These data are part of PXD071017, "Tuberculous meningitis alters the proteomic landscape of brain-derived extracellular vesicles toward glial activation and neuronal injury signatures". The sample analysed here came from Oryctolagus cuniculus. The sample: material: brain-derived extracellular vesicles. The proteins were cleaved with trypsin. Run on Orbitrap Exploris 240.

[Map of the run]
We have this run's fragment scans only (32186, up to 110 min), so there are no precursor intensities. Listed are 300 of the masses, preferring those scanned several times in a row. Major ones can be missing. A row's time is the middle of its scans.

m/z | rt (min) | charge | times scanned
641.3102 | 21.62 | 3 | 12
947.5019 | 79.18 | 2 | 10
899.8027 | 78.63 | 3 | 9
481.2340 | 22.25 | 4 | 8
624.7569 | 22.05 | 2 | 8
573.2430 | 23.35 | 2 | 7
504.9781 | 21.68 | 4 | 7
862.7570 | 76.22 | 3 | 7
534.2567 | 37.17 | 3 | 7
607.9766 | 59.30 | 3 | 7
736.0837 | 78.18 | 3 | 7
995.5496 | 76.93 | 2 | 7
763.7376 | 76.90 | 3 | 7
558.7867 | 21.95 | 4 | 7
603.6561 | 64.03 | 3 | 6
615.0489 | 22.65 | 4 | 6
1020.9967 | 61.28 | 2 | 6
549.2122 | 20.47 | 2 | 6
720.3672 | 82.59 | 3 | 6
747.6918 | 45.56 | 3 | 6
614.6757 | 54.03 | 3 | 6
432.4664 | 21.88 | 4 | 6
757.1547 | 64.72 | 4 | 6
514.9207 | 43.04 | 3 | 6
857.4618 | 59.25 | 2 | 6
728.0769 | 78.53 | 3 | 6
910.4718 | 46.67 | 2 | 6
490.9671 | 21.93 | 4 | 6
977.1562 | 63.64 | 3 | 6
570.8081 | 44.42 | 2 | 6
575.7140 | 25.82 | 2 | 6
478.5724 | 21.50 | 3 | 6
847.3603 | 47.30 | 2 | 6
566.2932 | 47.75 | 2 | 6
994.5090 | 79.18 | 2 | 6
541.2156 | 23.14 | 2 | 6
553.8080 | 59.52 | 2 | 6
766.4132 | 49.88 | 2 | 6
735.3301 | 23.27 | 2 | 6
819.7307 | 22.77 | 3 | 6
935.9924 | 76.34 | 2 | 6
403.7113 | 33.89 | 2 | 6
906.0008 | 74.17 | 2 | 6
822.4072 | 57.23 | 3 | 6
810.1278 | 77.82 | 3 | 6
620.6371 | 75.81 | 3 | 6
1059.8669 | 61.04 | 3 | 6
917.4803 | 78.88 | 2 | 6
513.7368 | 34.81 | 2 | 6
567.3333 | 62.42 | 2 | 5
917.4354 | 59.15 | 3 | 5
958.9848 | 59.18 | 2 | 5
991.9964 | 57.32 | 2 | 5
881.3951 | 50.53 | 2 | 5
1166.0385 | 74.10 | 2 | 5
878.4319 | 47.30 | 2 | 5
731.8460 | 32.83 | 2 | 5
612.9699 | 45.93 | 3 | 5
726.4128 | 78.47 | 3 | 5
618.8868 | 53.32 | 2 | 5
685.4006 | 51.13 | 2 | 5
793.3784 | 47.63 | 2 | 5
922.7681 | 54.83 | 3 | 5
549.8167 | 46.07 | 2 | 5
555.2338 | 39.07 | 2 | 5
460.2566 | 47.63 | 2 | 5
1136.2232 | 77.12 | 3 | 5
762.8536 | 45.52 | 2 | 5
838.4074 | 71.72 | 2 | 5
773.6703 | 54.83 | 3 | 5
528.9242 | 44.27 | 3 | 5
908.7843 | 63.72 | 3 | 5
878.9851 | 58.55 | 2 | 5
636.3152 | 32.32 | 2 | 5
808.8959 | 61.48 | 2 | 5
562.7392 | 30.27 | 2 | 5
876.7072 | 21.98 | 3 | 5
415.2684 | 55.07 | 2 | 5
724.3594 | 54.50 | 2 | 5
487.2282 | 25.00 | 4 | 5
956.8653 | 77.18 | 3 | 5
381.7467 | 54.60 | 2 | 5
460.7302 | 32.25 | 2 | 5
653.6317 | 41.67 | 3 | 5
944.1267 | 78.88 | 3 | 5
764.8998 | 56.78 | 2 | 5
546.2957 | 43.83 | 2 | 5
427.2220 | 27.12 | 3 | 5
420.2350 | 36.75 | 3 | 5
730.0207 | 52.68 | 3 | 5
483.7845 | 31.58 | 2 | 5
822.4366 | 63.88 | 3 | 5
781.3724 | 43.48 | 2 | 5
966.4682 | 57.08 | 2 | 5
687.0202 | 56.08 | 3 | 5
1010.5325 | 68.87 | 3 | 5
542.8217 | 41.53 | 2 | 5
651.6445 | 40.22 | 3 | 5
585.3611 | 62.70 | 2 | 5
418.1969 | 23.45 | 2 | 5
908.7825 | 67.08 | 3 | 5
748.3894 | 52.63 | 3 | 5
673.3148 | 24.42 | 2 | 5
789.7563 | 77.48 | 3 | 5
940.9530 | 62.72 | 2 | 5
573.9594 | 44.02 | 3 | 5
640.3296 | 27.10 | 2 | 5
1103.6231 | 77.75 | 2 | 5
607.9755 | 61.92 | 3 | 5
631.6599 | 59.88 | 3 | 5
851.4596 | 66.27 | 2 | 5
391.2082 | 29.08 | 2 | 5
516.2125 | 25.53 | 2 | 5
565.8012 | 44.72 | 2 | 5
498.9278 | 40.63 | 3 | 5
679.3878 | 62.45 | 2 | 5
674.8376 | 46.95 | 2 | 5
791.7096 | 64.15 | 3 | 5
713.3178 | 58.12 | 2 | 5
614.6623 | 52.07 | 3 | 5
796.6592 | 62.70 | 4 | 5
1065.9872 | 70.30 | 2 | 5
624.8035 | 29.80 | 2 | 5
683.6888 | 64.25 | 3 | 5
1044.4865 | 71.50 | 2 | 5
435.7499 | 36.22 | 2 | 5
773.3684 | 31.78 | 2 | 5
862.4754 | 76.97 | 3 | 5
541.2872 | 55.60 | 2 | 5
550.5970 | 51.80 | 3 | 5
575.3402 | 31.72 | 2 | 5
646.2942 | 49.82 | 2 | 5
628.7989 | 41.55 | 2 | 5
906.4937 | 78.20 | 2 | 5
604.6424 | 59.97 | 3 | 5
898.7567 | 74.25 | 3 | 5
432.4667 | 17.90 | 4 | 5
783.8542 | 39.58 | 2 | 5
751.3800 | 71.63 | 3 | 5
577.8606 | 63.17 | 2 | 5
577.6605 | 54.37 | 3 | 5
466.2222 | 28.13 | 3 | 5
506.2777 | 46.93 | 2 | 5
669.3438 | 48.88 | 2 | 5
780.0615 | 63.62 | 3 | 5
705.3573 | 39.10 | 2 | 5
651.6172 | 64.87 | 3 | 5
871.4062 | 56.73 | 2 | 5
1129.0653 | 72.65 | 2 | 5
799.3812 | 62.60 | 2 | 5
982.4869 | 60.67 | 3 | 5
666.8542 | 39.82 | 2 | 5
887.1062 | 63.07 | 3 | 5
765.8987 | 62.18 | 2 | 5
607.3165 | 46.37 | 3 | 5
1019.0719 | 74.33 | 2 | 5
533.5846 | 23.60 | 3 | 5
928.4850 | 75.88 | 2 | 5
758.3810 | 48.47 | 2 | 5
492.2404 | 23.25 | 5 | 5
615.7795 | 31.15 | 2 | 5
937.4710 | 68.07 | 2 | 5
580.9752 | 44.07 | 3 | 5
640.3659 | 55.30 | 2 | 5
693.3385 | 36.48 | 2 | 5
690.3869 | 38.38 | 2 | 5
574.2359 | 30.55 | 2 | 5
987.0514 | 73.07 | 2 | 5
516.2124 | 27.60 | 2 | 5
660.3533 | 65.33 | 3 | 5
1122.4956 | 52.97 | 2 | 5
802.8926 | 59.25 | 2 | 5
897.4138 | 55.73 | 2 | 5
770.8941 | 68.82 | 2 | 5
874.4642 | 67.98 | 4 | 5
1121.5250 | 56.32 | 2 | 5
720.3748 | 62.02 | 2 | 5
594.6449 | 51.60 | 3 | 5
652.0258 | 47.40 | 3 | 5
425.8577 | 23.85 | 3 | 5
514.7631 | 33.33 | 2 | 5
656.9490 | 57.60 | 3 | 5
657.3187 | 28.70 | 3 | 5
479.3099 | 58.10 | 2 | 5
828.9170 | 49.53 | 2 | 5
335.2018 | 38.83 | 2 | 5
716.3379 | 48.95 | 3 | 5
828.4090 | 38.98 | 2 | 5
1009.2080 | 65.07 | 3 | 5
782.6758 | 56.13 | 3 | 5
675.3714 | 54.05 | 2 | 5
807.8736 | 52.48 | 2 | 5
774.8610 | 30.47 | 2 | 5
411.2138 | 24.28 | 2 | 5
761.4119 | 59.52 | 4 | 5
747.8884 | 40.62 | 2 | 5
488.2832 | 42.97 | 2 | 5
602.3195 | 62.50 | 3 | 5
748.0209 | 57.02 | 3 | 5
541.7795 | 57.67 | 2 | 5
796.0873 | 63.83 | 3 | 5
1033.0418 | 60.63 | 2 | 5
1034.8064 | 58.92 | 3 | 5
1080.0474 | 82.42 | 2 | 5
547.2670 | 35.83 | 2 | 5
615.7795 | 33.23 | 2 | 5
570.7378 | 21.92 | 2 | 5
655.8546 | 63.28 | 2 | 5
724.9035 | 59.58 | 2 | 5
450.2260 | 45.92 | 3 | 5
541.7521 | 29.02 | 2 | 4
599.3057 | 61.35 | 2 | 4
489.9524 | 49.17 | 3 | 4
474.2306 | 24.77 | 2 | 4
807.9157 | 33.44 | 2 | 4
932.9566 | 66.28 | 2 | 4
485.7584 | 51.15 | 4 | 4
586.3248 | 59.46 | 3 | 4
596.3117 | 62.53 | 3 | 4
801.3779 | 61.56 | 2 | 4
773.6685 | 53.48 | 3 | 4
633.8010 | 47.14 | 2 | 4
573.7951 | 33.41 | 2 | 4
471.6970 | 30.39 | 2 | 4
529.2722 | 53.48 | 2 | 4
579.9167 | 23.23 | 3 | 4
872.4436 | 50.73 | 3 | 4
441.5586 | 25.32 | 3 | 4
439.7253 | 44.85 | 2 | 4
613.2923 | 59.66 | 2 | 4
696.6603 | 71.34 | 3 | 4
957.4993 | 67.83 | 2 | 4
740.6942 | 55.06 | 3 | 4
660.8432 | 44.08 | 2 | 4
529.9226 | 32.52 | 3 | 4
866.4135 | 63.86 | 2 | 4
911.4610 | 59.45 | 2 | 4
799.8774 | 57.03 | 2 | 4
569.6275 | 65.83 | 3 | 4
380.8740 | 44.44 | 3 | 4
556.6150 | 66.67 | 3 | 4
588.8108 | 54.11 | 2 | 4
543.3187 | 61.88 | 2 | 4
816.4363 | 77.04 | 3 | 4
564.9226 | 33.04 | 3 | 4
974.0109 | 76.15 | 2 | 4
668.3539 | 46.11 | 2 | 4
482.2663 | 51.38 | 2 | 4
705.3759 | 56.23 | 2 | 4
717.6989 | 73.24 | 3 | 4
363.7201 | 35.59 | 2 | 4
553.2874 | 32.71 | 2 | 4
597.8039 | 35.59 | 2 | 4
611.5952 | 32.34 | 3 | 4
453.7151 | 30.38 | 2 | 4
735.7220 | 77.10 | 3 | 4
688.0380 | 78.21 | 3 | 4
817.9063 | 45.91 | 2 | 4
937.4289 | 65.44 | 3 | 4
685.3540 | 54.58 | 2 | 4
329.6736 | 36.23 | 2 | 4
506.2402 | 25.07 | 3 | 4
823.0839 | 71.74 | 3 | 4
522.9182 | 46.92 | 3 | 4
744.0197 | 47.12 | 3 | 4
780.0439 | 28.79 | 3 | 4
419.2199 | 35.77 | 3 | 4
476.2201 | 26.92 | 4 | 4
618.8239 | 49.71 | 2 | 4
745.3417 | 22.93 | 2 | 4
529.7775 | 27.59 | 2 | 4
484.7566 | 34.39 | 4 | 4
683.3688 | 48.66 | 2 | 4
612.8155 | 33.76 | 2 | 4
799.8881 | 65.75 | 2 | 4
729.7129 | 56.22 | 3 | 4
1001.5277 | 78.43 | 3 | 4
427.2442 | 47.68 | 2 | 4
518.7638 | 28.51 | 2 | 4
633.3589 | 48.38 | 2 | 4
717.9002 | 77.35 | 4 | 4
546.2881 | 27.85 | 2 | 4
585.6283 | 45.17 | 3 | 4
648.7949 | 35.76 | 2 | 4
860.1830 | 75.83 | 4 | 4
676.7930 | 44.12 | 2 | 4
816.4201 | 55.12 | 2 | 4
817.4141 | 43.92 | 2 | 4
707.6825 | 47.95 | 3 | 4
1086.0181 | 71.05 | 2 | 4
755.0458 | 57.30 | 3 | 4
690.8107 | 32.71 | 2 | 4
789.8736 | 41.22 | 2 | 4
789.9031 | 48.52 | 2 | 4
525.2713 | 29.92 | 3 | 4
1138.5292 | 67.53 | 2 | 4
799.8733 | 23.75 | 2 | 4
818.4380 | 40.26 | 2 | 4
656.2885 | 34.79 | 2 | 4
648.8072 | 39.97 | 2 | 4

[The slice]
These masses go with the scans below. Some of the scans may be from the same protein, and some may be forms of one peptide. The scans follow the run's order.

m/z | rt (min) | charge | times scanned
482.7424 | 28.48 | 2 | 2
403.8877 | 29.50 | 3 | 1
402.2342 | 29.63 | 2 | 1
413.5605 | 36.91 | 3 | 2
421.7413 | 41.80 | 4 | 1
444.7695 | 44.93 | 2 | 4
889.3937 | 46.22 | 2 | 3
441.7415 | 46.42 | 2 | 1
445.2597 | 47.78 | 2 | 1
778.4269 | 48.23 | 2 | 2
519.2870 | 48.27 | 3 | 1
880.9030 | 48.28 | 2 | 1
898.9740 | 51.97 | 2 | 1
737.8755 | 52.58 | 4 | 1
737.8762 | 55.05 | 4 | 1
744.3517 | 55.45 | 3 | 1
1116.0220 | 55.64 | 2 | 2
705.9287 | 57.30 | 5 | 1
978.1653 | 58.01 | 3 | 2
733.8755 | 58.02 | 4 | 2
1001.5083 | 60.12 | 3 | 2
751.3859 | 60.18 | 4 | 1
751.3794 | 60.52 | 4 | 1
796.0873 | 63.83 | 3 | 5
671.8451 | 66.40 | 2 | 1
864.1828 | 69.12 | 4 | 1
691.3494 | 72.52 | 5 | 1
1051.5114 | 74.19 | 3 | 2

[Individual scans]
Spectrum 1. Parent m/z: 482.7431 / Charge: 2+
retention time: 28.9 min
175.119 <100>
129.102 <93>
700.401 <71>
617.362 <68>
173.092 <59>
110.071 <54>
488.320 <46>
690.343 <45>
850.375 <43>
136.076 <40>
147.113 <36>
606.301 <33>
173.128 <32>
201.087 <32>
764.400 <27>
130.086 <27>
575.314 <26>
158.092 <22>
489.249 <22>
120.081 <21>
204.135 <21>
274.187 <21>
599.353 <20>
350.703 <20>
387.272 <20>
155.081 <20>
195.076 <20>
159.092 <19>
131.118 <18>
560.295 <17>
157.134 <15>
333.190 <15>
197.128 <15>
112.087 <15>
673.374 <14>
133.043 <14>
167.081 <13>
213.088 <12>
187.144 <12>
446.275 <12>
Fragment annotation:
y1	175.119
y2	274.187
y3	387.272
y4	488.320
y5	617.362
y6	764.400
b2	201.087
y1-NH3	158.092
y5-H2O	599.353
y6-CH4SO	700.401
a2	173.092
imm. R-NH3	112.087
Interpretation: AEM[+15.9949]ETLVR [near certain]
From: Dihydropyrimidinase-related protein 5 (DPYSL5, A0A5F9DL31)

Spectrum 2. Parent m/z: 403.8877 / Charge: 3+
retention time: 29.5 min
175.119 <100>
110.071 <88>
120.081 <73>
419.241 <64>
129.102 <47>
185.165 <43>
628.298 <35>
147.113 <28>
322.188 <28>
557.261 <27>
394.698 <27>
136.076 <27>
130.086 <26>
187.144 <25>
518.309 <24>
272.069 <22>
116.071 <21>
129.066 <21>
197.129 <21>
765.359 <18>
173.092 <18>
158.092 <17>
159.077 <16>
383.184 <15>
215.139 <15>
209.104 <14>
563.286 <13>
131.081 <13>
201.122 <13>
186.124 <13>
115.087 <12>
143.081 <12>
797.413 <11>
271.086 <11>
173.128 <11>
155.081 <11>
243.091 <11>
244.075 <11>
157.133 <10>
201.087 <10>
Fragment annotation:
y1	147.113
y7	797.413
y1-H2O	129.102
y1-NH3	130.086
a2	185.165
imm. H	110.071
Interpretation: LVEAAEEAHLK [toss-up]
From: Calcium voltage-gated channel auxiliary subunit alpha2delta 3 (CACNA2D3, G1T3K7), if the peptide is right

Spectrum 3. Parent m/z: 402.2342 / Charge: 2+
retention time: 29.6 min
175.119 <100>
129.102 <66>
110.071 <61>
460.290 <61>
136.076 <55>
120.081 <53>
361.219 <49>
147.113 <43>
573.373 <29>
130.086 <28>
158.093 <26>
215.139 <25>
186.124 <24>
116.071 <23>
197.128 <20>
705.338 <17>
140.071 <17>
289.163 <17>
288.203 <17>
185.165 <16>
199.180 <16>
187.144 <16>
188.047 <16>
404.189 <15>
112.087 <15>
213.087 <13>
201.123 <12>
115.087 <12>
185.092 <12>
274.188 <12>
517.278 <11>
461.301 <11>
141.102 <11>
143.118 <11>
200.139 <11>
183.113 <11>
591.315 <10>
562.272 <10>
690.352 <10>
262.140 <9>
Fragment annotation:
y1	175.119
y2	274.188
y3	361.219
y4	460.290
y5	573.373
y1-NH3	158.093
b2-H2O	213.087
imm. R-NH3	112.087
Interpretation: ETIVSVR [very likely]
From: Rab GTPase-binding effector protein 1 (RABEP1, G1SMI4)

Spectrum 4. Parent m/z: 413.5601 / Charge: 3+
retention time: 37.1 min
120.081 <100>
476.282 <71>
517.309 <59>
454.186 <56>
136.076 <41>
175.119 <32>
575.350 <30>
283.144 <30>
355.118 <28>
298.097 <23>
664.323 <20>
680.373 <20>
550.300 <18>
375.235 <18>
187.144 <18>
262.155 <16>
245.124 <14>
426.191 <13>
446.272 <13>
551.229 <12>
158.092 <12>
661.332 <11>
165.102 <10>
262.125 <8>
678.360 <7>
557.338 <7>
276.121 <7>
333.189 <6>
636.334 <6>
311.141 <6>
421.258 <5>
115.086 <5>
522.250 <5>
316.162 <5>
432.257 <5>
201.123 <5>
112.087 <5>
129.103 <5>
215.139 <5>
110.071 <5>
Fragment annotation:
y1	175.119
y3	375.235
y4	476.282
y5	575.350
b2	298.097
b3	355.118
b4	454.186
b5++	276.121
b6	664.323
y1-NH3	158.092
y2-NH3	245.124
y5-H2O	557.338
a4	426.191
int. TI-CO	187.144
int. VT	201.123
int. TI	215.139
imm. H	110.071
imm. R-NH3	112.087
Interpretation: C[+57.0215]HGVPLVTISR [near certain]
From: Dihydropyrimidinase-related protein 5 (DPYSL5, A0A5F9DL31)
Probably mixed in: FYALSAR (2+, m/z 414.22): b2 311.141, y3 333.189, y4 446.272, y5 517.309, y6 680.373

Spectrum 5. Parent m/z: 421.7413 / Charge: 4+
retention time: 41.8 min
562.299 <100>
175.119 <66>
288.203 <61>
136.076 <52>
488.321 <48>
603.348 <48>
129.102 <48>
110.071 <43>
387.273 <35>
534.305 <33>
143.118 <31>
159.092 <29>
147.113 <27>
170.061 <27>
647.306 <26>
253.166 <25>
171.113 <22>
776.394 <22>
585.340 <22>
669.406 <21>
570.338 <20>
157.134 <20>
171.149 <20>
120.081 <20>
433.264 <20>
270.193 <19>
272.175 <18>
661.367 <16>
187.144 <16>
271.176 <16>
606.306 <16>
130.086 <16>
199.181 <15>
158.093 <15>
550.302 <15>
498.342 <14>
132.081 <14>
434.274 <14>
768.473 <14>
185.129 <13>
Fragment annotation:
y1	147.113
y5	570.338
y6	669.406
y7	768.473
y8++	434.274
b6	647.306
y1-H2O	129.102
y1-NH3	130.086
a2	171.113
imm. H	110.071
imm. Y	136.076
Interpretation: TPYLGDVAVVVHTGKK [very likely]
From: Dihydropyrimidinase-related protein 5 (DPYSL5, A0A5F9DL31)
Probably mixed in: LRYEVDTVLR (3+, m/z 421.91): y1 175.119, b2 270.193, y2 288.203, y3 387.273, y4 488.321, b4 562.299, y5 603.348, b5 661.367, b6 776.394

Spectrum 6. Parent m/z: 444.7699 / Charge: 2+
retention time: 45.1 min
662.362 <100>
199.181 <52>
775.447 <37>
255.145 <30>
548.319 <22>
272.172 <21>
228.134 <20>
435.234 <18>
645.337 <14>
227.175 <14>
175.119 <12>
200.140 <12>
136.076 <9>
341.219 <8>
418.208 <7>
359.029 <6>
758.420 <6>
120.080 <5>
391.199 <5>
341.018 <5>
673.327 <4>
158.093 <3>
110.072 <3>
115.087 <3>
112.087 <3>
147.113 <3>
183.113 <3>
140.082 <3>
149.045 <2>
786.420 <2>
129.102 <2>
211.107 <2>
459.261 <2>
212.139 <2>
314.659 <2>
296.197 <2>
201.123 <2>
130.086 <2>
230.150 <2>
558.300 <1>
Fragment annotation:
y1	175.119
y2	272.172
y3	435.234
y4	548.319
y5	662.362
y6	775.447
b2	227.175
b3	341.219
y1-NH3	158.093
y2-NH3	255.145
y3-NH3	418.208
y5-NH3	645.337
y6-NH3	758.420
a2	199.181
int. LN-CO	200.140
int. LN	228.134
int. NLY	391.199
imm. R-NH3	112.087
imm. Y	136.076
Interpretation: ILNLYPR [near certain]
From: Dihydropyrimidinase-related protein 5 (DPYSL5, A0A5F9DL31)

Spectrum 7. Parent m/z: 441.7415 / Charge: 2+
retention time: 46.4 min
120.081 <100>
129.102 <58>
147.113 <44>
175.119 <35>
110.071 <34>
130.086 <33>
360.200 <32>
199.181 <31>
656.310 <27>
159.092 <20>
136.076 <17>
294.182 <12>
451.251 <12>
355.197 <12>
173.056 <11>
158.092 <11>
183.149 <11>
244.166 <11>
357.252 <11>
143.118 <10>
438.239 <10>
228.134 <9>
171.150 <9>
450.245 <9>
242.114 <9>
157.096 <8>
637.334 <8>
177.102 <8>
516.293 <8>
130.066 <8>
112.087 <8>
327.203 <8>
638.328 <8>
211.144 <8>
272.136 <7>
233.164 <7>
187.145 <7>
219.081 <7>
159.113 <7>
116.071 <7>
Fragment annotation:
y1	147.113
y2	294.182
y4	438.239
y6	656.310
y1-H2O	129.102
y1-NH3	130.086
a2	199.181
imm. F	120.081
Interpretation: LLSMGSFK [near certain]
From: Calcium voltage-gated channel auxiliary subunit alpha2delta 3 (CACNA2D3, G1T3K7)

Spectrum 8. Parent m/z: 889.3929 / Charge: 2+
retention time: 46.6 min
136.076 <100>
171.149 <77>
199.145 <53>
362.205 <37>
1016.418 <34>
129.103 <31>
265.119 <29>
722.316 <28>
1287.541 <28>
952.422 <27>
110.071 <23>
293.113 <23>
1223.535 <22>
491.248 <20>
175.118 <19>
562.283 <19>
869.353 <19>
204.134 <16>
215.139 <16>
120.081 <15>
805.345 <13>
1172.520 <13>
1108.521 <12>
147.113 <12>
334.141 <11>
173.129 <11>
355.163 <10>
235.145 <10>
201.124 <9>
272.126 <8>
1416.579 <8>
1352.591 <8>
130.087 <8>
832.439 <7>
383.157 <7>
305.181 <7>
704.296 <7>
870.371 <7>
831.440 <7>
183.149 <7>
Fragment annotation:
y1	147.113
y2	204.134
y3	305.181
y6	562.283
y7	722.316
y8	869.353
y9	1016.418
y11	1172.520
b2	199.145
b3	362.205
b4	491.248
b11	1287.541
b12	1416.579
y1-H2O	129.103
y1-NH3	130.087
y7-H2O	704.296
y9-CH4SO	952.422
y12-CH4SO	1223.535
b12-CH4SO	1352.591
a2	171.149
int. YE-CO	265.119
int. N[+0.9840]GV	272.126
int. YE	293.113
imm. F	120.081
imm. Y	136.076
Interpretation: VVYEN[+0.9840]GVFM[+15.9949]C[+57.0215]AEGTGK [near certain]
From: Dihydropyrimidinase-related protein 5 (DPYSL5, A0A5F9DL31)

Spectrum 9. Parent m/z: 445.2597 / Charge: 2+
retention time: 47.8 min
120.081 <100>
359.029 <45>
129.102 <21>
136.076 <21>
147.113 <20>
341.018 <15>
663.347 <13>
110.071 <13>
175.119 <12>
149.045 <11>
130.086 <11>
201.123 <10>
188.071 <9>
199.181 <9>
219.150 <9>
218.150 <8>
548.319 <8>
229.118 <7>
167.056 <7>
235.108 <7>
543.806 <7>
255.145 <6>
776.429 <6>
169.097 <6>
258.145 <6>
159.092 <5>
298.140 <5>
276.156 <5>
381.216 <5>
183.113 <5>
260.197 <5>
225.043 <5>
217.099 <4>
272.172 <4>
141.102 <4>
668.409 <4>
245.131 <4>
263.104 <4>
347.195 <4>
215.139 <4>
Relative to scan 6, the neutral mass is about 0.98 Da heavier. Recurring here: that scan's y1, y2 and y4. Moved by the same mass: that scan's y5 to 663.347, y6 to 776.429.
Fragment annotation:
y1	175.119
y2	272.172
y4	548.319
y5	663.347
y6	776.429
y2-NH3	255.145
a2	199.181
imm. Y	136.076
Interpretation: ILN[+0.9840]LYPR [very likely]
From: Dihydropyrimidinase-related protein 5 (DPYSL5, A0A5F9DL31)

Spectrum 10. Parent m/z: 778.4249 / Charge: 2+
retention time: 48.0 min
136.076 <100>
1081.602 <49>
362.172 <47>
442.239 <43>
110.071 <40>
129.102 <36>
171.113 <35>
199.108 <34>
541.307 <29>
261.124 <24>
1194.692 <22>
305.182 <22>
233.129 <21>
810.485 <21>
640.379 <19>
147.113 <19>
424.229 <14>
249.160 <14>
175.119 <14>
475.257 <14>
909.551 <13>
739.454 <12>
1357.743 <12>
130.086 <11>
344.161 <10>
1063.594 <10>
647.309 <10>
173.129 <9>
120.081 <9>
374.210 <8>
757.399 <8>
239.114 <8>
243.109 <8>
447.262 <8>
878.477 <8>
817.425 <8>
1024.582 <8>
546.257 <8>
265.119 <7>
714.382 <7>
Compared with scan 5, the neutral mass is about 128.10 Da lighter. Shared peaks include that scan's b6 and y1. Shifted by that mass: scan 5's y5 to 442.239 (y4 here), y6 to 541.307 (y5 here), y7 to 640.379 (y6 here).
Fragment annotation:
y1	147.113
y3	305.182
y4	442.239
y5	541.307
y6	640.379
y7	739.454
y8	810.485
y9	909.551
y10	1024.582
y11	1081.602
y12	1194.692
y13	1357.743
b2	199.108
b3	362.172
b4	475.257
b6	647.309
y1-H2O	129.102
y1-NH3	130.086
y4-H2O	424.229
y11-H2O	1063.594
b3-H2O	344.161
a2	171.113
a4	447.262
int. PY-CO	233.129
int. HT	239.114
int. PY	261.124
int. PYL	374.210
int. PYLGD	546.257
imm. H	110.071
imm. Y	136.076
Interpretation: TPYLGDVAVVVHTGK [near certain]
From: Dihydropyrimidinase-related protein 5 (DPYSL5, A0A5F9DL31)

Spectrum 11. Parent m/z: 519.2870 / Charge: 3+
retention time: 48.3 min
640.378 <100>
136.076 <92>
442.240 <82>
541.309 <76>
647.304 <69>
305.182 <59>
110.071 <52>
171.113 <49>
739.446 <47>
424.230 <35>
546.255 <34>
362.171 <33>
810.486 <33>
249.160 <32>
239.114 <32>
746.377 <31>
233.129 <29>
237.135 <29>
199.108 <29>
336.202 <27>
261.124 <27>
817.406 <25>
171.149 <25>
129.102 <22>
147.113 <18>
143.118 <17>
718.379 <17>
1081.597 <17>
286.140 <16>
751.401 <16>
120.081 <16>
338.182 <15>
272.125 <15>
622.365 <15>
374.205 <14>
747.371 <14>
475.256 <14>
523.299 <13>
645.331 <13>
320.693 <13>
The same neutral mass as scan 10, at another charge and at about the same time. Shared peaks include scan 10's y1, y3, y4, y5, y6, y7, y8 and y11.
Fragment annotation:
y1	147.113
y3	305.182
y4	442.240
y5	541.309
y6	640.378
y6++	320.693
y7	739.446
y8	810.486
y11	1081.597
b2	199.108
b3	362.171
b4	475.256
b6	647.304
b7	746.377
b8	817.406
y1-H2O	129.102
y4-H2O	424.230
y5-H2O	523.299
y6-H2O	622.365
a2	171.113
a7	718.379
int. PY-CO	233.129
int. VH	237.135
int. HT	239.114
int. PY	261.124
int. GDV	272.125
int. LGD	286.140
int. VVH	336.202
int. VHT	338.182
int. PYL	374.205
int. PYLGD	546.255
imm. H	110.071
imm. Y	136.076
Interpretation: TPYLGDVAVVVHTGK [near certain]
From: Dihydropyrimidinase-related protein 5 (DPYSL5, A0A5F9DL31)

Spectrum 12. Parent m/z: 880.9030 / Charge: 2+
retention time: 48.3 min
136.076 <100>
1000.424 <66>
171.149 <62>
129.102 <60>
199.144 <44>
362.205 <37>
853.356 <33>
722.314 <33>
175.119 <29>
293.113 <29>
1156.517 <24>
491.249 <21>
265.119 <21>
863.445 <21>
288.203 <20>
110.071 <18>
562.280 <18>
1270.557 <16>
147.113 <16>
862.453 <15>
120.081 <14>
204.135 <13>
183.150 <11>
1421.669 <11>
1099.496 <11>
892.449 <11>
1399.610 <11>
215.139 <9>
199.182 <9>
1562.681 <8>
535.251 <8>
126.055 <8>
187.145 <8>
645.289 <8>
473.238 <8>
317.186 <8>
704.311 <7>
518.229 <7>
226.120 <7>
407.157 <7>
Compared with scan 8, this peptide measures about 16.98 Da lighter. Shared peaks include scan 8's b2, b3, b4, y1, y2, y6 and y7. Moved by the same mass: that scan's b11 to 1270.557, b12 to 1399.610.
Fragment annotation:
y1	147.113
y2	204.135
y6	562.280
y7	722.314
y8	853.356
y9	1000.424
y10	1099.496
y11	1156.517
y14	1562.681
b2	199.144
b3	362.205
b4	491.249
b11	1270.557
b12	1399.610
y1-H2O	129.102
y7-H2O	704.311
b4-H2O	473.238
b6-NH3	645.289
a2	171.149
int. YE-CO	265.119
int. YE	293.113
int. YEN	407.157
imm. F	120.081
imm. Y	136.076
Interpretation: VVYENGVFMC[+57.0215]AEGTGK [near certain]
From: Dihydropyrimidinase-related protein 5 (DPYSL5, A0A5F9DL31)

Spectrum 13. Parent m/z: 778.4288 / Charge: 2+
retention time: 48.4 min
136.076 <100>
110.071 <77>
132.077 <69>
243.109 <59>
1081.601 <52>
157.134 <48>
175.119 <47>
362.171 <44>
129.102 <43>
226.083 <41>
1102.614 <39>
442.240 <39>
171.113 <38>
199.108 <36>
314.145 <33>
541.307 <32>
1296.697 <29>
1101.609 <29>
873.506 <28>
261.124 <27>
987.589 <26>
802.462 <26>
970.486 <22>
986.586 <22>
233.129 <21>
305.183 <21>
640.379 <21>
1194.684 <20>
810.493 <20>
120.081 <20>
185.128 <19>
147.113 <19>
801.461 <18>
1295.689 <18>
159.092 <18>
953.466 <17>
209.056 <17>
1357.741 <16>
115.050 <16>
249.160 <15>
Same neutral mass as scan 11, in a different charge state and at about the same time. Shared peaks include that scan's b3, y1, y3, y4, y5, y6, y8 and y11.
Fragment annotation:
y1	147.113
y3	305.183
y4	442.240
y5	541.307
y6	640.379
y8	810.493
y11	1081.601
y12	1194.684
y13	1357.741
b2	199.108
b3	362.171
y1-H2O	129.102
a2	171.113
int. PY-CO	233.129
int. PY	261.124
imm. H	110.071
imm. Y	136.076
Interpretation: TPYLGDVAVVVHTGK [near certain]
From: Dihydropyrimidinase-related protein 5 (DPYSL5, A0A5F9DL31)

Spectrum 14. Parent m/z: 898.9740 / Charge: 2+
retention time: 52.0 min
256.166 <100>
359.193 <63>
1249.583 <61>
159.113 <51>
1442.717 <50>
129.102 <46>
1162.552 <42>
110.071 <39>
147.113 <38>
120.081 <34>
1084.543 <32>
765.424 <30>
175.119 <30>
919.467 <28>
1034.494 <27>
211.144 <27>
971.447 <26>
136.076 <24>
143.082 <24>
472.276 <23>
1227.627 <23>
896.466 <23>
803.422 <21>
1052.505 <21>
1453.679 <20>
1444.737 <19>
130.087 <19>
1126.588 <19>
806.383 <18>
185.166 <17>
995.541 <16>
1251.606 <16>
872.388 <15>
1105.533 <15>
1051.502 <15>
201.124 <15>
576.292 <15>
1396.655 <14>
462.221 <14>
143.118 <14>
Fragment annotation:
y1	147.113
y3	359.193
y4	472.276
y7	765.424
y8	896.466
y9	995.541
y11	1227.627
y14	1442.717
b2	143.082
b3	256.166
y1-H2O	129.102
y1-NH3	130.087
int. LP	211.144
imm. H	110.071
Interpretation: AALVGGTTMVMGHVLPDK [near certain]
From: Dihydropyrimidinase-related protein 5 (DPYSL5, A0A5F9DL31)

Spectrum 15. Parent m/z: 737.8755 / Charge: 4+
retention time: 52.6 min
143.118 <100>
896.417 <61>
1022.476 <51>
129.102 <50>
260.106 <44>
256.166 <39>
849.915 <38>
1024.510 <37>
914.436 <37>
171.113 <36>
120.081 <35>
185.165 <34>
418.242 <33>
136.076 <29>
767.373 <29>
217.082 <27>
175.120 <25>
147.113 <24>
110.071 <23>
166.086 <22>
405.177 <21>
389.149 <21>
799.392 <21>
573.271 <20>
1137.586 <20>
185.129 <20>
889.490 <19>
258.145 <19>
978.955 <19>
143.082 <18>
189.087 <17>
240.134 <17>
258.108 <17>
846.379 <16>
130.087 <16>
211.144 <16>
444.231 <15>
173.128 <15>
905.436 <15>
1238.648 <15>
Against scan 14, this peptide measures about 1151.54 Da heavier. Recurring here: that scan's b2, b3 and y1.
Fragment annotation:
y1	147.113
y18++	1024.510
b2	143.082
b3	256.166
y1-H2O	129.102
y1-NH3	130.087
y2-H2O	258.145
imm. H	110.071
imm. Y	136.076
Interpretation: AALVGGTTMVM[+15.9949]GHVLPDKETSLVDAYEK [toss-up] / AALVGGTTM[+15.9949]VMGHVLPDKETSLVDAYEK [long shot]
Too few site-determining ions to place the modification firmly.
From: Dihydropyrimidinase-related protein 5 (DPYSL5, A0A5F9DL31), if the peptide is right
Probably mixed in: GLSEETTEETLKESFDGSVR (3+, m/z 738.68): b2 171.113, y1 175.120, y4 418.242, y7 767.373, y8 896.417, y10 1137.586

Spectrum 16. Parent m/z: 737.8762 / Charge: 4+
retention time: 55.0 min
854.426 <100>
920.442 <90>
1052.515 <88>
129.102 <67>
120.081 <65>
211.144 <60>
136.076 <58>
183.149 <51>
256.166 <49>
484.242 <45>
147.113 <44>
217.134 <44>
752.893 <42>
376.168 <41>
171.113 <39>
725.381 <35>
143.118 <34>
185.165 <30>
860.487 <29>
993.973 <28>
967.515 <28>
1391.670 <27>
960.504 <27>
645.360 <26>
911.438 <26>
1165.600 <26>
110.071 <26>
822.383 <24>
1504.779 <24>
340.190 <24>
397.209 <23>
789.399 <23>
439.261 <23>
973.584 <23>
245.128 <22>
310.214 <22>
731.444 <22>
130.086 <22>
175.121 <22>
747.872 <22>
Fragment annotation:
y1	147.113
y13++	747.872
b3	256.166
y1-H2O	129.102
y1-NH3	130.086
imm. H	110.071
imm. Y	136.076
Interpretation: AALVGGTTMVM[+15.9949]GHVLPDKETSLVDAYEK [long shot] / AALVGGTTM[+15.9949]VMGHVLPDKETSLVDAYEK [long shot]
Too few site-determining ions to place the modification firmly.
From: Dihydropyrimidinase-related protein 5 (DPYSL5, A0A5F9DL31), if the peptide is right

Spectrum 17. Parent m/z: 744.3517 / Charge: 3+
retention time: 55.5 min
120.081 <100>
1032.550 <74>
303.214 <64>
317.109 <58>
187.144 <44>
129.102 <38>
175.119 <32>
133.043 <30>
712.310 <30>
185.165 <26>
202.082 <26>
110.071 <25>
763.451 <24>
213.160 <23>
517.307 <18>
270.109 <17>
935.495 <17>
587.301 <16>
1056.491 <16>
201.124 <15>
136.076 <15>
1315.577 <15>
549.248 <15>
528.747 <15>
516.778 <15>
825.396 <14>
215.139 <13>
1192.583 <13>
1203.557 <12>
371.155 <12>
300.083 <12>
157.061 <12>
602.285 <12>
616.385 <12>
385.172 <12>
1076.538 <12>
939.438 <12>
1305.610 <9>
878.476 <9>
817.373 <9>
Fragment annotation:
y1	175.119
y4	549.248
y5	712.310
y6	825.396
y7	939.438
y11	1315.577
b2	215.139
y19-H2O++	1056.491
a2	187.144
imm. F	120.081
imm. Y	136.076
Interpretation: TISASTQVQGGDFNLYENMR [very likely]
From: Dihydropyrimidinase-related protein 5 (DPYSL5, A0A5F9DL31)
Probably mixed in: SNDLFPVHHLDNNEFC[+57.0215]PGDFVVDKR (4+, m/z 743.60): b2 202.082, y2 303.214, b3 317.109, y4 517.307, y6 763.451, y7 878.476, y8 935.495, y9 1032.550, y10 1192.583

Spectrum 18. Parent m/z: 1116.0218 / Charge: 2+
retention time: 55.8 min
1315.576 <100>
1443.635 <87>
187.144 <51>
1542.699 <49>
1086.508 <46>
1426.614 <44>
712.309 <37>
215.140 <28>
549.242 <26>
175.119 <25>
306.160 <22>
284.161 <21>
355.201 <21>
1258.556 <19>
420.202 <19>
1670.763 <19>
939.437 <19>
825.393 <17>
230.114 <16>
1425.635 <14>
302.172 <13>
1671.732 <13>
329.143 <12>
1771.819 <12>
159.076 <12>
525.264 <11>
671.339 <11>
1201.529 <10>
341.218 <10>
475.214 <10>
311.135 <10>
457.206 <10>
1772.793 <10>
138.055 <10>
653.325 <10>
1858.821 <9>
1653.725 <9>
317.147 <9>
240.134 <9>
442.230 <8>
Same neutral mass as scan 17, in a different charge state and at about the same time. The peaks in common include that scan's b2, y1, y4, y5, y6, y7 and y11.
Fragment annotation:
y1	175.119
y2	306.160
y3	420.202
y4	549.242
y5	712.309
y6	825.393
y7	939.437
y8	1086.508
y9	1201.529
y10	1258.556
y11	1315.576
y12	1443.635
y13	1542.699
y14	1670.763
y15	1771.819
b2	215.140
b3	302.172
y12-H2O	1425.635
y12-NH3	1426.614
y14-NH3	1653.725
b3-H2O	284.161
b4-H2O	355.201
b5-H2O	442.230
b7-H2O	671.339
a2	187.144
int. SA	159.076
int. TQ	230.114
int. STQ	317.147
Interpretation: TISASTQVQGGDFNLYENMR [near certain]
From: Dihydropyrimidinase-related protein 5 (DPYSL5, A0A5F9DL31)

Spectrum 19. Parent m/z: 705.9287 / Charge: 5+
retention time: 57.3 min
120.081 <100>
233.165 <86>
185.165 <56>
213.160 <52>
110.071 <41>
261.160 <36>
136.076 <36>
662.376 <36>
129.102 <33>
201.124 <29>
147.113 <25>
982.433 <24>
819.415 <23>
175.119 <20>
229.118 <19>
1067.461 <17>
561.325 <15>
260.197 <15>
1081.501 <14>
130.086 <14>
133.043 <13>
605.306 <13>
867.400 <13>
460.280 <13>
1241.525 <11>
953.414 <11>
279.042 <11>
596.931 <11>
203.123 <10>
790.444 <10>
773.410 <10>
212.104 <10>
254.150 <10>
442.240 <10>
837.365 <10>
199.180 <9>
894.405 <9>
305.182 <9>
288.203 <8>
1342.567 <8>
Fragment annotation:
y1	147.113
y3	305.182
y4	442.240
y5	605.306
y7	867.400
y8	982.433
y9	1081.501
y10	1241.525
y11	1342.567
y28+++	1067.461
b2	213.160
y1-H2O	129.102
y1-NH3	130.086
a2	185.165
int. ID-CO	201.124
int. PGG	212.104
int. ID	229.118
imm. H	110.071
imm. F	120.081
imm. C(cam)	133.043
imm. Y	136.076
Interpretation: LVIPGGIDTSTHFHQTFM[+15.9949]NATC[+57.0215]VDDFYHGTK [very likely]
From: Dihydropyrimidinase-related protein 5 (DPYSL5, A0A5F9DL31)

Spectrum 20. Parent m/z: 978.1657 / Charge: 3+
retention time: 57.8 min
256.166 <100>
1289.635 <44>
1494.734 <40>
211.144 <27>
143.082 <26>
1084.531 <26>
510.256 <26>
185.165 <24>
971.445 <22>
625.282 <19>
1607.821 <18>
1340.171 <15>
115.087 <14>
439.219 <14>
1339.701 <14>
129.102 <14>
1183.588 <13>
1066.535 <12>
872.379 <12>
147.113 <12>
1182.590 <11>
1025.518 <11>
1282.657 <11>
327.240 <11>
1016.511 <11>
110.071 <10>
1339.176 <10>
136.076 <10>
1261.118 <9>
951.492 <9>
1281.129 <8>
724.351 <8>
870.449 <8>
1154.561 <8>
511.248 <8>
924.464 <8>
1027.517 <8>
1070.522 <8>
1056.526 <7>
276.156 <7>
Relative to scan 14, the neutral mass is about 1135.54 Da heavier. Recurring here: that scan's b2, b3 and y1. Moved by the same mass: that scan's y3 to 1494.734 (y13 here), y4 to 1607.821 (y14 here).
Fragment annotation:
y1	147.113
y2	276.156
y3	439.219
y4	510.256
y5	625.282
y6	724.351
y8	924.464
y9	1025.518
y10	1154.561
y11	1282.657
y13	1494.734
y14	1607.821
y18++	1016.511
y23++	1261.118
y24++	1289.635
y25++	1339.176
b2	143.082
b3	256.166
y1-H2O	129.102
y24-NH3++	1281.129
a2	115.087
int. LP	211.144
imm. H	110.071
imm. Y	136.076
Interpretation: AALVGGTTMVMGHVLPDKETSLVDAYEK [near certain]
From: Dihydropyrimidinase-related protein 5 (DPYSL5, A0A5F9DL31)

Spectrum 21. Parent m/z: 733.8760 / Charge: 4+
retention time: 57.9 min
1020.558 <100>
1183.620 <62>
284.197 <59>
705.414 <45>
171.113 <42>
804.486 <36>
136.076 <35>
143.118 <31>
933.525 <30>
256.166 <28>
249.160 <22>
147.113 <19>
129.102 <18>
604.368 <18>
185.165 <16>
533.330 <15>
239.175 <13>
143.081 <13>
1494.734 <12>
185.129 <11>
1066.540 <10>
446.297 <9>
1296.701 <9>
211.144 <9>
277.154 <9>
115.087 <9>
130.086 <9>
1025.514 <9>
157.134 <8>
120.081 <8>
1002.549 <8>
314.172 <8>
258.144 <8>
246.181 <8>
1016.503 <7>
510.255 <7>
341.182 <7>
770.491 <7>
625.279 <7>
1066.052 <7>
Same neutral mass as scan 20, at another charge and at about the same time. Shared peaks include scan 20's b2, b3, y1, y4, y5, y9, y13 and y18++.
Fragment annotation:
y1	147.113
y4	510.255
y5	625.279
y9	1025.514
y13	1494.734
y18++	1016.503
b2	143.081
b3	256.166
y1-H2O	129.102
y1-NH3	130.086
y2-H2O	258.144
a2	115.087
int. ALV	284.197
int. PDK	341.182
imm. Y	136.076
Interpretation: AALVGGTTMVMGHVLPDKETSLVDAYEK [very likely]
From: Dihydropyrimidinase-related protein 5 (DPYSL5, A0A5F9DL31)

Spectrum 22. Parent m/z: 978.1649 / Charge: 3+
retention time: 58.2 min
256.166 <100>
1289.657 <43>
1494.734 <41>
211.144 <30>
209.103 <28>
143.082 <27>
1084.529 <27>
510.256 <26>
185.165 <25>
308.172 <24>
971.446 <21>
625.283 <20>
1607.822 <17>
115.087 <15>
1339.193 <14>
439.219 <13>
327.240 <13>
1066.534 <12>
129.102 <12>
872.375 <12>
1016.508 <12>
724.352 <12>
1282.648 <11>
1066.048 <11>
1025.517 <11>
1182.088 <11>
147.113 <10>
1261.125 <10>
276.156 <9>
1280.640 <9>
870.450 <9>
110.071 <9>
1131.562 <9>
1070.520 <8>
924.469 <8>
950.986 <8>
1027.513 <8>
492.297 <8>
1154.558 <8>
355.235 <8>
Same neutral mass as scan 21, at another charge and at about the same time. Recurring here: that scan's b2, b3, y1, y4, y5, y9, y13 and y18++.
Fragment annotation:
y1	147.113
y2	276.156
y3	439.219
y4	510.256
y5	625.283
y6	724.352
y8	924.469
y9	1025.517
y10	1154.558
y11	1282.648
y13	1494.734
y14	1607.822
y17++	950.986
y18++	1016.508
y19++	1066.048
y20++	1131.562
y21++	1182.088
y23++	1261.125
b2	143.082
b3	256.166
b4	355.235
y1-H2O	129.102
a2	115.087
a4	327.240
int. LP	211.144
imm. H	110.071
Interpretation: AALVGGTTMVMGHVLPDKETSLVDAYEK [near certain]
From: Dihydropyrimidinase-related protein 5 (DPYSL5, A0A5F9DL31)

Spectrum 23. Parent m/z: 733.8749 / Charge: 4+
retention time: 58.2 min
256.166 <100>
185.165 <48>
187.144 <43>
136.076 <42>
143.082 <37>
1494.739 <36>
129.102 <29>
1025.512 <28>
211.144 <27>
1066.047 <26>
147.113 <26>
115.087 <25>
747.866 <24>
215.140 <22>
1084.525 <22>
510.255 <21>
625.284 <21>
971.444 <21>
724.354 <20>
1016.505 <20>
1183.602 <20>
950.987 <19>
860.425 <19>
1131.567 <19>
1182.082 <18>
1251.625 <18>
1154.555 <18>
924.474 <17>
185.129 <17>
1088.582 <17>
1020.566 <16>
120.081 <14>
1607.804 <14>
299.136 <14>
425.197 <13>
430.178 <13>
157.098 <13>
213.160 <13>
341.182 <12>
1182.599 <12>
Same neutral mass as scan 22, at another charge and at about the same time. Recurring here: scan 22's y10, y13, y14, y17++, y18++, y19++, y20++ and y21++.
Fragment annotation:
y1	147.113
y4	510.255
y5	625.284
y6	724.354
y8	924.474
y9	1025.512
y10	1154.555
y13	1494.739
y13++	747.866
y14	1607.804
y17++	950.987
y18++	1016.505
y19++	1066.047
y20++	1131.567
y21++	1182.082
b2	143.082
b3	256.166
y1-H2O	129.102
a2	115.087
int. VG	157.098
int. AL	185.129
int. LV-CO	185.165
int. LP	211.144
int. LV	213.160
int. PDK	341.182
int. VMGH	425.197
imm. Y	136.076
Interpretation: AALVGGTTMVMGHVLPDKETSLVDAYEK [near certain]
From: Dihydropyrimidinase-related protein 5 (DPYSL5, A0A5F9DL31)

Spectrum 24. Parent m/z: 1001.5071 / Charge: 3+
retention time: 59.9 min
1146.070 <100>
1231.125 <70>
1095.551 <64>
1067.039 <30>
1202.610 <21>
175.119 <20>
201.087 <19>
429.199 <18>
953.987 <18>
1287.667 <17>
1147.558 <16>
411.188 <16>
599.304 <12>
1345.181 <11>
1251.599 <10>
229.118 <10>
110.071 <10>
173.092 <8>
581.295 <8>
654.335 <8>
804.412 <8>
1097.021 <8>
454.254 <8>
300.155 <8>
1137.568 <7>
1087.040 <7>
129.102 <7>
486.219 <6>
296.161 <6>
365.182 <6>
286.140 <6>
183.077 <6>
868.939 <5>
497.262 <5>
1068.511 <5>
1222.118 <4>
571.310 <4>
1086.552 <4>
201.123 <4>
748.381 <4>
Fragment annotation:
y1	175.119
y4	454.254
y6	654.335
y11	1251.599
y14++	804.412
y15++	868.939
y17++	953.987
y19++	1067.039
y20++	1095.551
y21++	1146.070
y22++	1202.610
y23++	1231.125
y24++	1287.667
y25++	1345.181
b2	201.087
b4	429.199
b6	599.304
y20-NH3++	1087.040
y21-NH3++	1137.568
y23-H2O++	1222.118
b2-H2O	183.077
b3-H2O	296.161
b4-H2O	411.188
b6-H2O	581.295
a2	173.092
a6	571.310
int. IS	201.123
int. LD	229.118
int. DLG	286.140
int. ALD	300.155
imm. H	110.071
Interpretation: EALDLGITGPEGIEISRPEELEAEAAHR [near certain]
From: Dihydropyrimidinase-related protein 5 (DPYSL5, A0A5F9DL31)

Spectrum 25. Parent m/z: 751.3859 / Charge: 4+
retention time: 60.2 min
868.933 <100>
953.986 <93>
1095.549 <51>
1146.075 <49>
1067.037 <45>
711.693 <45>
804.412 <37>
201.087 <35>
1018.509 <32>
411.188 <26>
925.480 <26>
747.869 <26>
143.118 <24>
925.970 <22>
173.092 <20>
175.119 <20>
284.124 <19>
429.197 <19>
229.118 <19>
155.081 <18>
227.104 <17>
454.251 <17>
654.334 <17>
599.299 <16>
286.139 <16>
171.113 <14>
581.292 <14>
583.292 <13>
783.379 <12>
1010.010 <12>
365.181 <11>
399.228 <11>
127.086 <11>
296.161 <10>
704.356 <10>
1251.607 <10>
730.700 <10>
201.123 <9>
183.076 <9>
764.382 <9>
The same neutral mass as scan 24, at another charge and at about the same time. Recurring here: scan 24's y6, y11, y14++, y15++, y17++, y19++, y20++ and y21++.
Fragment annotation:
y1	175.119
y4	454.251
y5	583.292
y6	654.334
y7	783.379
y11	1251.607
y12++	704.356
y13++	747.869
y14++	804.412
y15++	868.933
y16++	925.480
y17++	953.986
y18++	1018.509
y19++	1067.037
y19+++	711.693
y20++	1095.549
y20+++	730.700
y21++	1146.075
y21+++	764.382
b2	201.087
b4	429.197
b6	599.299
y18-NH3++	1010.010
b2-H2O	183.076
b3-H2O	296.161
b4-H2O	411.188
b6-H2O	581.292
a2	173.092
int. GP-CO	127.086
int. LG-CO	143.118
int. GP	155.081
int. LG	171.113
int. IS	201.123
int. PE	227.104
int. LD	229.118
int. GPE	284.124
int. DLG	286.139
int. LDLG	399.228
Interpretation: EALDLGITGPEGIEISRPEELEAEAAHR [near certain]
From: Dihydropyrimidinase-related protein 5 (DPYSL5, A0A5F9DL31)

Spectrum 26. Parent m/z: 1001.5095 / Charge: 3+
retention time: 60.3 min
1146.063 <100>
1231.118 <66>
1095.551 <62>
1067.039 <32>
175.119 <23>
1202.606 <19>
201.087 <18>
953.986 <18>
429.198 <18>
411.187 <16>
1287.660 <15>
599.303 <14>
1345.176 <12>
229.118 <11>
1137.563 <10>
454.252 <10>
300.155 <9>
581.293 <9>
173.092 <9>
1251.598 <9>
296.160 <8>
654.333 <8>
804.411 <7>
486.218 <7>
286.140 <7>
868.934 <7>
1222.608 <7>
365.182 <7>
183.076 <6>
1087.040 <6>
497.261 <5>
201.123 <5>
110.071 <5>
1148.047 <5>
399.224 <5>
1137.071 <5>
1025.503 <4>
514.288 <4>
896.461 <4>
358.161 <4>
The same precursor as scan 24 and at about the same time. The peaks in common include that scan's y17++, y19++, y20++, y21++, y22++, y23++, y24++ and y25++.
Fragment annotation:
y1	175.119
y4	454.252
y6	654.333
y8	896.461
y9	1025.503
y11	1251.598
y14++	804.411
y15++	868.934
y17++	953.986
y19++	1067.039
y20++	1095.551
y21++	1146.063
y22++	1202.606
y23++	1231.118
y24++	1287.660
y25++	1345.176
b2	201.087
b4	429.198
b6	599.303
y20-NH3++	1087.040
y21-H2O++	1137.071
y21-NH3++	1137.563
y23-NH3++	1222.608
b2-H2O	183.076
b3-H2O	296.160
b4-H2O	411.187
b6-H2O	581.293
a2	173.092
int. IS	201.123
int. LD	229.118
int. DLG	286.140
int. ALD	300.155
int. LDLG	399.224
imm. H	110.071
Interpretation: EALDLGITGPEGIEISRPEELEAEAAHR [near certain]
From: Dihydropyrimidinase-related protein 5 (DPYSL5, A0A5F9DL31)

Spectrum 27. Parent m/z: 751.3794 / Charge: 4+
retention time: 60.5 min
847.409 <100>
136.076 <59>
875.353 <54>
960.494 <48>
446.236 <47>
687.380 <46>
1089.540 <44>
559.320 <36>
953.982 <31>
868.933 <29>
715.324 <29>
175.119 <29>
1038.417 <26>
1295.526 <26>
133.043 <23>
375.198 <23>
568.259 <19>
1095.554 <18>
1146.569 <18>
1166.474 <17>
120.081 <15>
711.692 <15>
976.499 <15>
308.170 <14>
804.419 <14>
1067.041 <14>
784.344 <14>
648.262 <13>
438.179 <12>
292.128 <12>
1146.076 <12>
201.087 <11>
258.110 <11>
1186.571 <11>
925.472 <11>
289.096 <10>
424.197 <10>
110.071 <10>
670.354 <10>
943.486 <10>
The same neutral mass as scan 24, in a different charge state. Recurring here: that scan's b2, y1, y14++, y15++, y17++, y19++, y20++ and y21++.
Fragment annotation:
y1	175.119
y14++	804.419
y15++	868.933
y16++	925.472
y17++	953.982
y19++	1067.041
y19+++	711.692
y20++	1095.554
y21++	1146.076
b2	201.087
b27+++	943.486
imm. H	110.071
y21++ M+1	1146.569
Interpretation: EALDLGITGPEGIEISRPEELEAEAAHR [very likely]
From: Dihydropyrimidinase-related protein 5 (DPYSL5, A0A5F9DL31)

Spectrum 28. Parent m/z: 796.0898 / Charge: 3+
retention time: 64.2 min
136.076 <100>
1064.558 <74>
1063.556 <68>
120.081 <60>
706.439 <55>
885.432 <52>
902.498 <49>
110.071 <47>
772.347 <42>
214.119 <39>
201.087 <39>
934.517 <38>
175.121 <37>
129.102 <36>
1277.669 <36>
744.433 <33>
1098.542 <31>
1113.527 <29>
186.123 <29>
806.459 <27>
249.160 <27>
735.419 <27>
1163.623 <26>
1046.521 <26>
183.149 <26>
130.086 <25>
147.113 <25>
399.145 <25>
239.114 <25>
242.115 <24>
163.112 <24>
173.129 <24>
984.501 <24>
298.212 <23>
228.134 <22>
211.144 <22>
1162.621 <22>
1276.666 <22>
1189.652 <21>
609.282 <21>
Fragment annotation:
y1	147.113
y8	744.433
y10	902.498
y13	1189.652
b2	239.114
b3	399.145
b5	609.282
b6	772.347
b7	885.432
b8	984.501
b9	1098.542
y1-H2O	129.102
y1-NH3	130.086
int. AAA	214.119
imm. H	110.071
imm. Y	136.076
Interpretation: THC[+57.0215]PIYLVNVSSISAGDVIAAAK [near certain]
From: Dihydropyrimidinase-related protein 5 (DPYSL5, A0A5F9DL31)

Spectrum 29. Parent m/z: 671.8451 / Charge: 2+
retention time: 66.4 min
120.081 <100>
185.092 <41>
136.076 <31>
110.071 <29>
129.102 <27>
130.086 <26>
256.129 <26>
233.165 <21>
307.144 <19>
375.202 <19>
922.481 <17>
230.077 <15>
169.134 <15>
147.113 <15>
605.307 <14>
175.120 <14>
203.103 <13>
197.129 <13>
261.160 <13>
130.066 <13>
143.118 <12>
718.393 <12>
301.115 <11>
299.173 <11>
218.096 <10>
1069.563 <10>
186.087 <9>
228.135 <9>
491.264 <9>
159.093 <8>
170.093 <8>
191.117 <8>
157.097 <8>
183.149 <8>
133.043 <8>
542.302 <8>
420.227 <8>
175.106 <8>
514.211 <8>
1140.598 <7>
Fragment annotation:
y1	147.113
y2	307.144
y3	420.227
y4	491.264
y5	605.307
y6	718.393
y8	922.481
y10	1140.598
b2	203.103
y1-H2O	129.102
y1-NH3	130.086
b2-H2O	185.092
b3-H2O	256.129
a2	175.106
int. NA	186.087
int. LN	228.135
int. FL-CO	233.165
int. FL	261.160
int. LNA	299.173
int. FLN	375.202
imm. F	120.081
imm. C(cam)	133.043
Interpretation: TTAFGFLNALC[+57.0215]K [near certain]
From: Synaptic vesicle glycoprotein 2A (SV2A, G1SKN4)

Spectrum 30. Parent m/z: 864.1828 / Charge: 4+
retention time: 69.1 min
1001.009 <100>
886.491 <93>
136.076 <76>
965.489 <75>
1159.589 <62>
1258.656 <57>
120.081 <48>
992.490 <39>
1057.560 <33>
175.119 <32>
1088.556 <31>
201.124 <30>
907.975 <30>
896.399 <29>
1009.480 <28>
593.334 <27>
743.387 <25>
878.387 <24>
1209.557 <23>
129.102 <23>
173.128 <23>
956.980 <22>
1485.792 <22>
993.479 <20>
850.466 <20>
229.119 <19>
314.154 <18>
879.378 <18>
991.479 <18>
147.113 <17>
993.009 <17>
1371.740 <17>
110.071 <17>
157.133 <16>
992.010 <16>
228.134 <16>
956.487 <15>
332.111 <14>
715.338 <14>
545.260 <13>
Fragment annotation:
y1	147.113
y5	593.334
y7	886.491
y9	1088.556
y10	1159.589
y11	1258.656
y12	1371.740
y13	1485.792
y13++	743.387
y15++	850.466
y16++	907.975
y17++	965.489
y18++	1001.009
y19++	1057.560
b2	229.119
b5	545.260
b8	896.399
b9	1009.480
y1-H2O	129.102
y17-H2O++	956.487
y17-NH3++	956.980
y18-H2O++	992.010
y18-NH3++	992.490
b7-H2O	715.338
b8-H2O	878.387
b8-NH3	879.378
b9-H2O	991.479
b11-H2O	1209.557
a2	201.124
int. LN	228.134
int. N[+0.9840]DT	332.111
imm. H	110.071
imm. F	120.081
imm. Y	136.076
Interpretation: LDTNTSTYLMSLLAN[+0.9840]DTLNIVASDHRPFTTK [near certain]
From: Dihydropyrimidinase-related protein 5 (DPYSL5, A0A5F9DL31)

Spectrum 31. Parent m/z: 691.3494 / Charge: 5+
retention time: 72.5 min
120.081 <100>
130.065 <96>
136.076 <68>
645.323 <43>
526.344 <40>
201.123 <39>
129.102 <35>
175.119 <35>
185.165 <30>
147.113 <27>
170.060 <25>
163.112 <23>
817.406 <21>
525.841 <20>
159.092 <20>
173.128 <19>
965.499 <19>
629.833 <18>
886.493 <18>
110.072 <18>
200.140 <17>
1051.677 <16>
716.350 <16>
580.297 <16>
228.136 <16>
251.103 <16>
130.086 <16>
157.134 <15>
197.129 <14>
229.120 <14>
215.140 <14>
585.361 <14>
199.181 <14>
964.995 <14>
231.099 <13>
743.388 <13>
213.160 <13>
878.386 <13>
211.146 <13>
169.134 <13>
Relative to scan 30, the neutral mass is about 0.99 Da lighter. Shared peaks include that scan's b2, y1, y7 and y13++. Moved by the same mass, divided by the ion's charge: scan 30's y17++ to 964.995.
Fragment annotation:
y1	147.113
y7	886.493
y10++	580.297
y11++	629.833
y13++	743.388
y17++	964.995
b2	229.120
y1-H2O	129.102
y1-NH3	130.086
b8-H2O	878.386
a2	201.123
imm. H	110.072
imm. F	120.081
imm. Y	136.076
y17++ M+1	965.499
Interpretation: LDTNTSTYLMSLLANDTLNIVASDHRPFTTK [toss-up]
From: Dihydropyrimidinase-related protein 5 (DPYSL5, A0A5F9DL31), if the peptide is right

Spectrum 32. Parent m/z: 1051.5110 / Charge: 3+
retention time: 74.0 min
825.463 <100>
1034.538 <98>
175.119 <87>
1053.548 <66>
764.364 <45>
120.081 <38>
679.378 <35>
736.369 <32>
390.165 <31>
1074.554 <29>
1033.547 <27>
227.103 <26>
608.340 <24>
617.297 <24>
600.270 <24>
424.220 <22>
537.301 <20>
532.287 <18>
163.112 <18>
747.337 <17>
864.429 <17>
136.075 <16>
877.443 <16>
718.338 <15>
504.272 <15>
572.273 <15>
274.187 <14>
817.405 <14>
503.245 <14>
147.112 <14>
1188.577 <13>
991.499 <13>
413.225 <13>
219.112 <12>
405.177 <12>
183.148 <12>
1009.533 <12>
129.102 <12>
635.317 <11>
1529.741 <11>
Fragment annotation: none
Interpretation: no reliable match

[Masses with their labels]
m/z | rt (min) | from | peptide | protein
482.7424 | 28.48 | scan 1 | AEM[+15.9949]ETLVR | DPYSL5
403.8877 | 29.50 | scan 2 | LVEAAEEAHLK (uncertain) | CACNA2D3, if the peptide is right
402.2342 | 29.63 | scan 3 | ETIVSVR | RABEP1
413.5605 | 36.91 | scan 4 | C[+57.0215]HGVPLVTISR | DPYSL5
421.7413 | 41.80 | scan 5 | TPYLGDVAVVVHTGKK | DPYSL5
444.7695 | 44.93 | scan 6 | ILNLYPR | DPYSL5
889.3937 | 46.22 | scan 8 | VVYEN[+0.9840]GVFM[+15.9949]C[+57.0215]AEGTGK | DPYSL5
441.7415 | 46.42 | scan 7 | LLSMGSFK | CACNA2D3
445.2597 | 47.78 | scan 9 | ILN[+0.9840]LYPR | DPYSL5
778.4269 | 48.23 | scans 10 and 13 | TPYLGDVAVVVHTGK | DPYSL5
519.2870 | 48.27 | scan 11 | TPYLGDVAVVVHTGK | DPYSL5
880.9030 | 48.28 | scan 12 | VVYENGVFMC[+57.0215]AEGTGK | DPYSL5
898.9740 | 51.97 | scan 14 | AALVGGTTMVMGHVLPDK | DPYSL5
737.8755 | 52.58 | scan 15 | AALVGGTTMVM[+15.9949]GHVLPDKETSLVDAYEK (uncertain) | DPYSL5, if the peptide is right
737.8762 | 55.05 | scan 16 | AALVGGTTMVM[+15.9949]GHVLPDKETSLVDAYEK (only a guess) | DPYSL5, if the peptide is right
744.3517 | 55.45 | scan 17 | TISASTQVQGGDFNLYENMR | DPYSL5
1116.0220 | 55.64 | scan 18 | TISASTQVQGGDFNLYENMR | DPYSL5
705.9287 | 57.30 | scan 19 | LVIPGGIDTSTHFHQTFM[+15.9949]NATC[+57.0215]VDDFYHGTK | DPYSL5
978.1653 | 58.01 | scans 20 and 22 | AALVGGTTMVMGHVLPDKETSLVDAYEK | DPYSL5
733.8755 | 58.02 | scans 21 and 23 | AALVGGTTMVMGHVLPDKETSLVDAYEK | DPYSL5
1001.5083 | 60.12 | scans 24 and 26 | EALDLGITGPEGIEISRPEELEAEAAHR | DPYSL5
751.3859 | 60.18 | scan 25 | EALDLGITGPEGIEISRPEELEAEAAHR | DPYSL5
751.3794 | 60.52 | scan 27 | EALDLGITGPEGIEISRPEELEAEAAHR | DPYSL5
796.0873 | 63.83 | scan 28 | THC[+57.0215]PIYLVNVSSISAGDVIAAAK | DPYSL5
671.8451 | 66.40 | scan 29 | TTAFGFLNALC[+57.0215]K | SV2A
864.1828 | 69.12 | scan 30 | LDTNTSTYLMSLLAN[+0.9840]DTLNIVASDHRPFTTK | DPYSL5
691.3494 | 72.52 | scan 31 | LDTNTSTYLMSLLANDTLNIVASDHRPFTTK (uncertain) | DPYSL5, if the peptide is right
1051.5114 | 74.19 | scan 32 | unassigned | -

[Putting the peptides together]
- Scans 1, 4, 5, 6, 8, 9, 10, 11, 12, 13, 14, 17, 18, 19, 20, 21, 22, 23, 24, 25, 26, 27, 28 and 30: 13 peptides of Dihydropyrimidinase-related protein 5 (DPYSL5, A0A5F9DL31). These scans cover residues 155-213, 241-248, 302-329, 337-359, 400-430, 482-488, 510-540, 543-558 and 588-603 of its 662 residues. Scans 15, 16 and 31 may belong here too.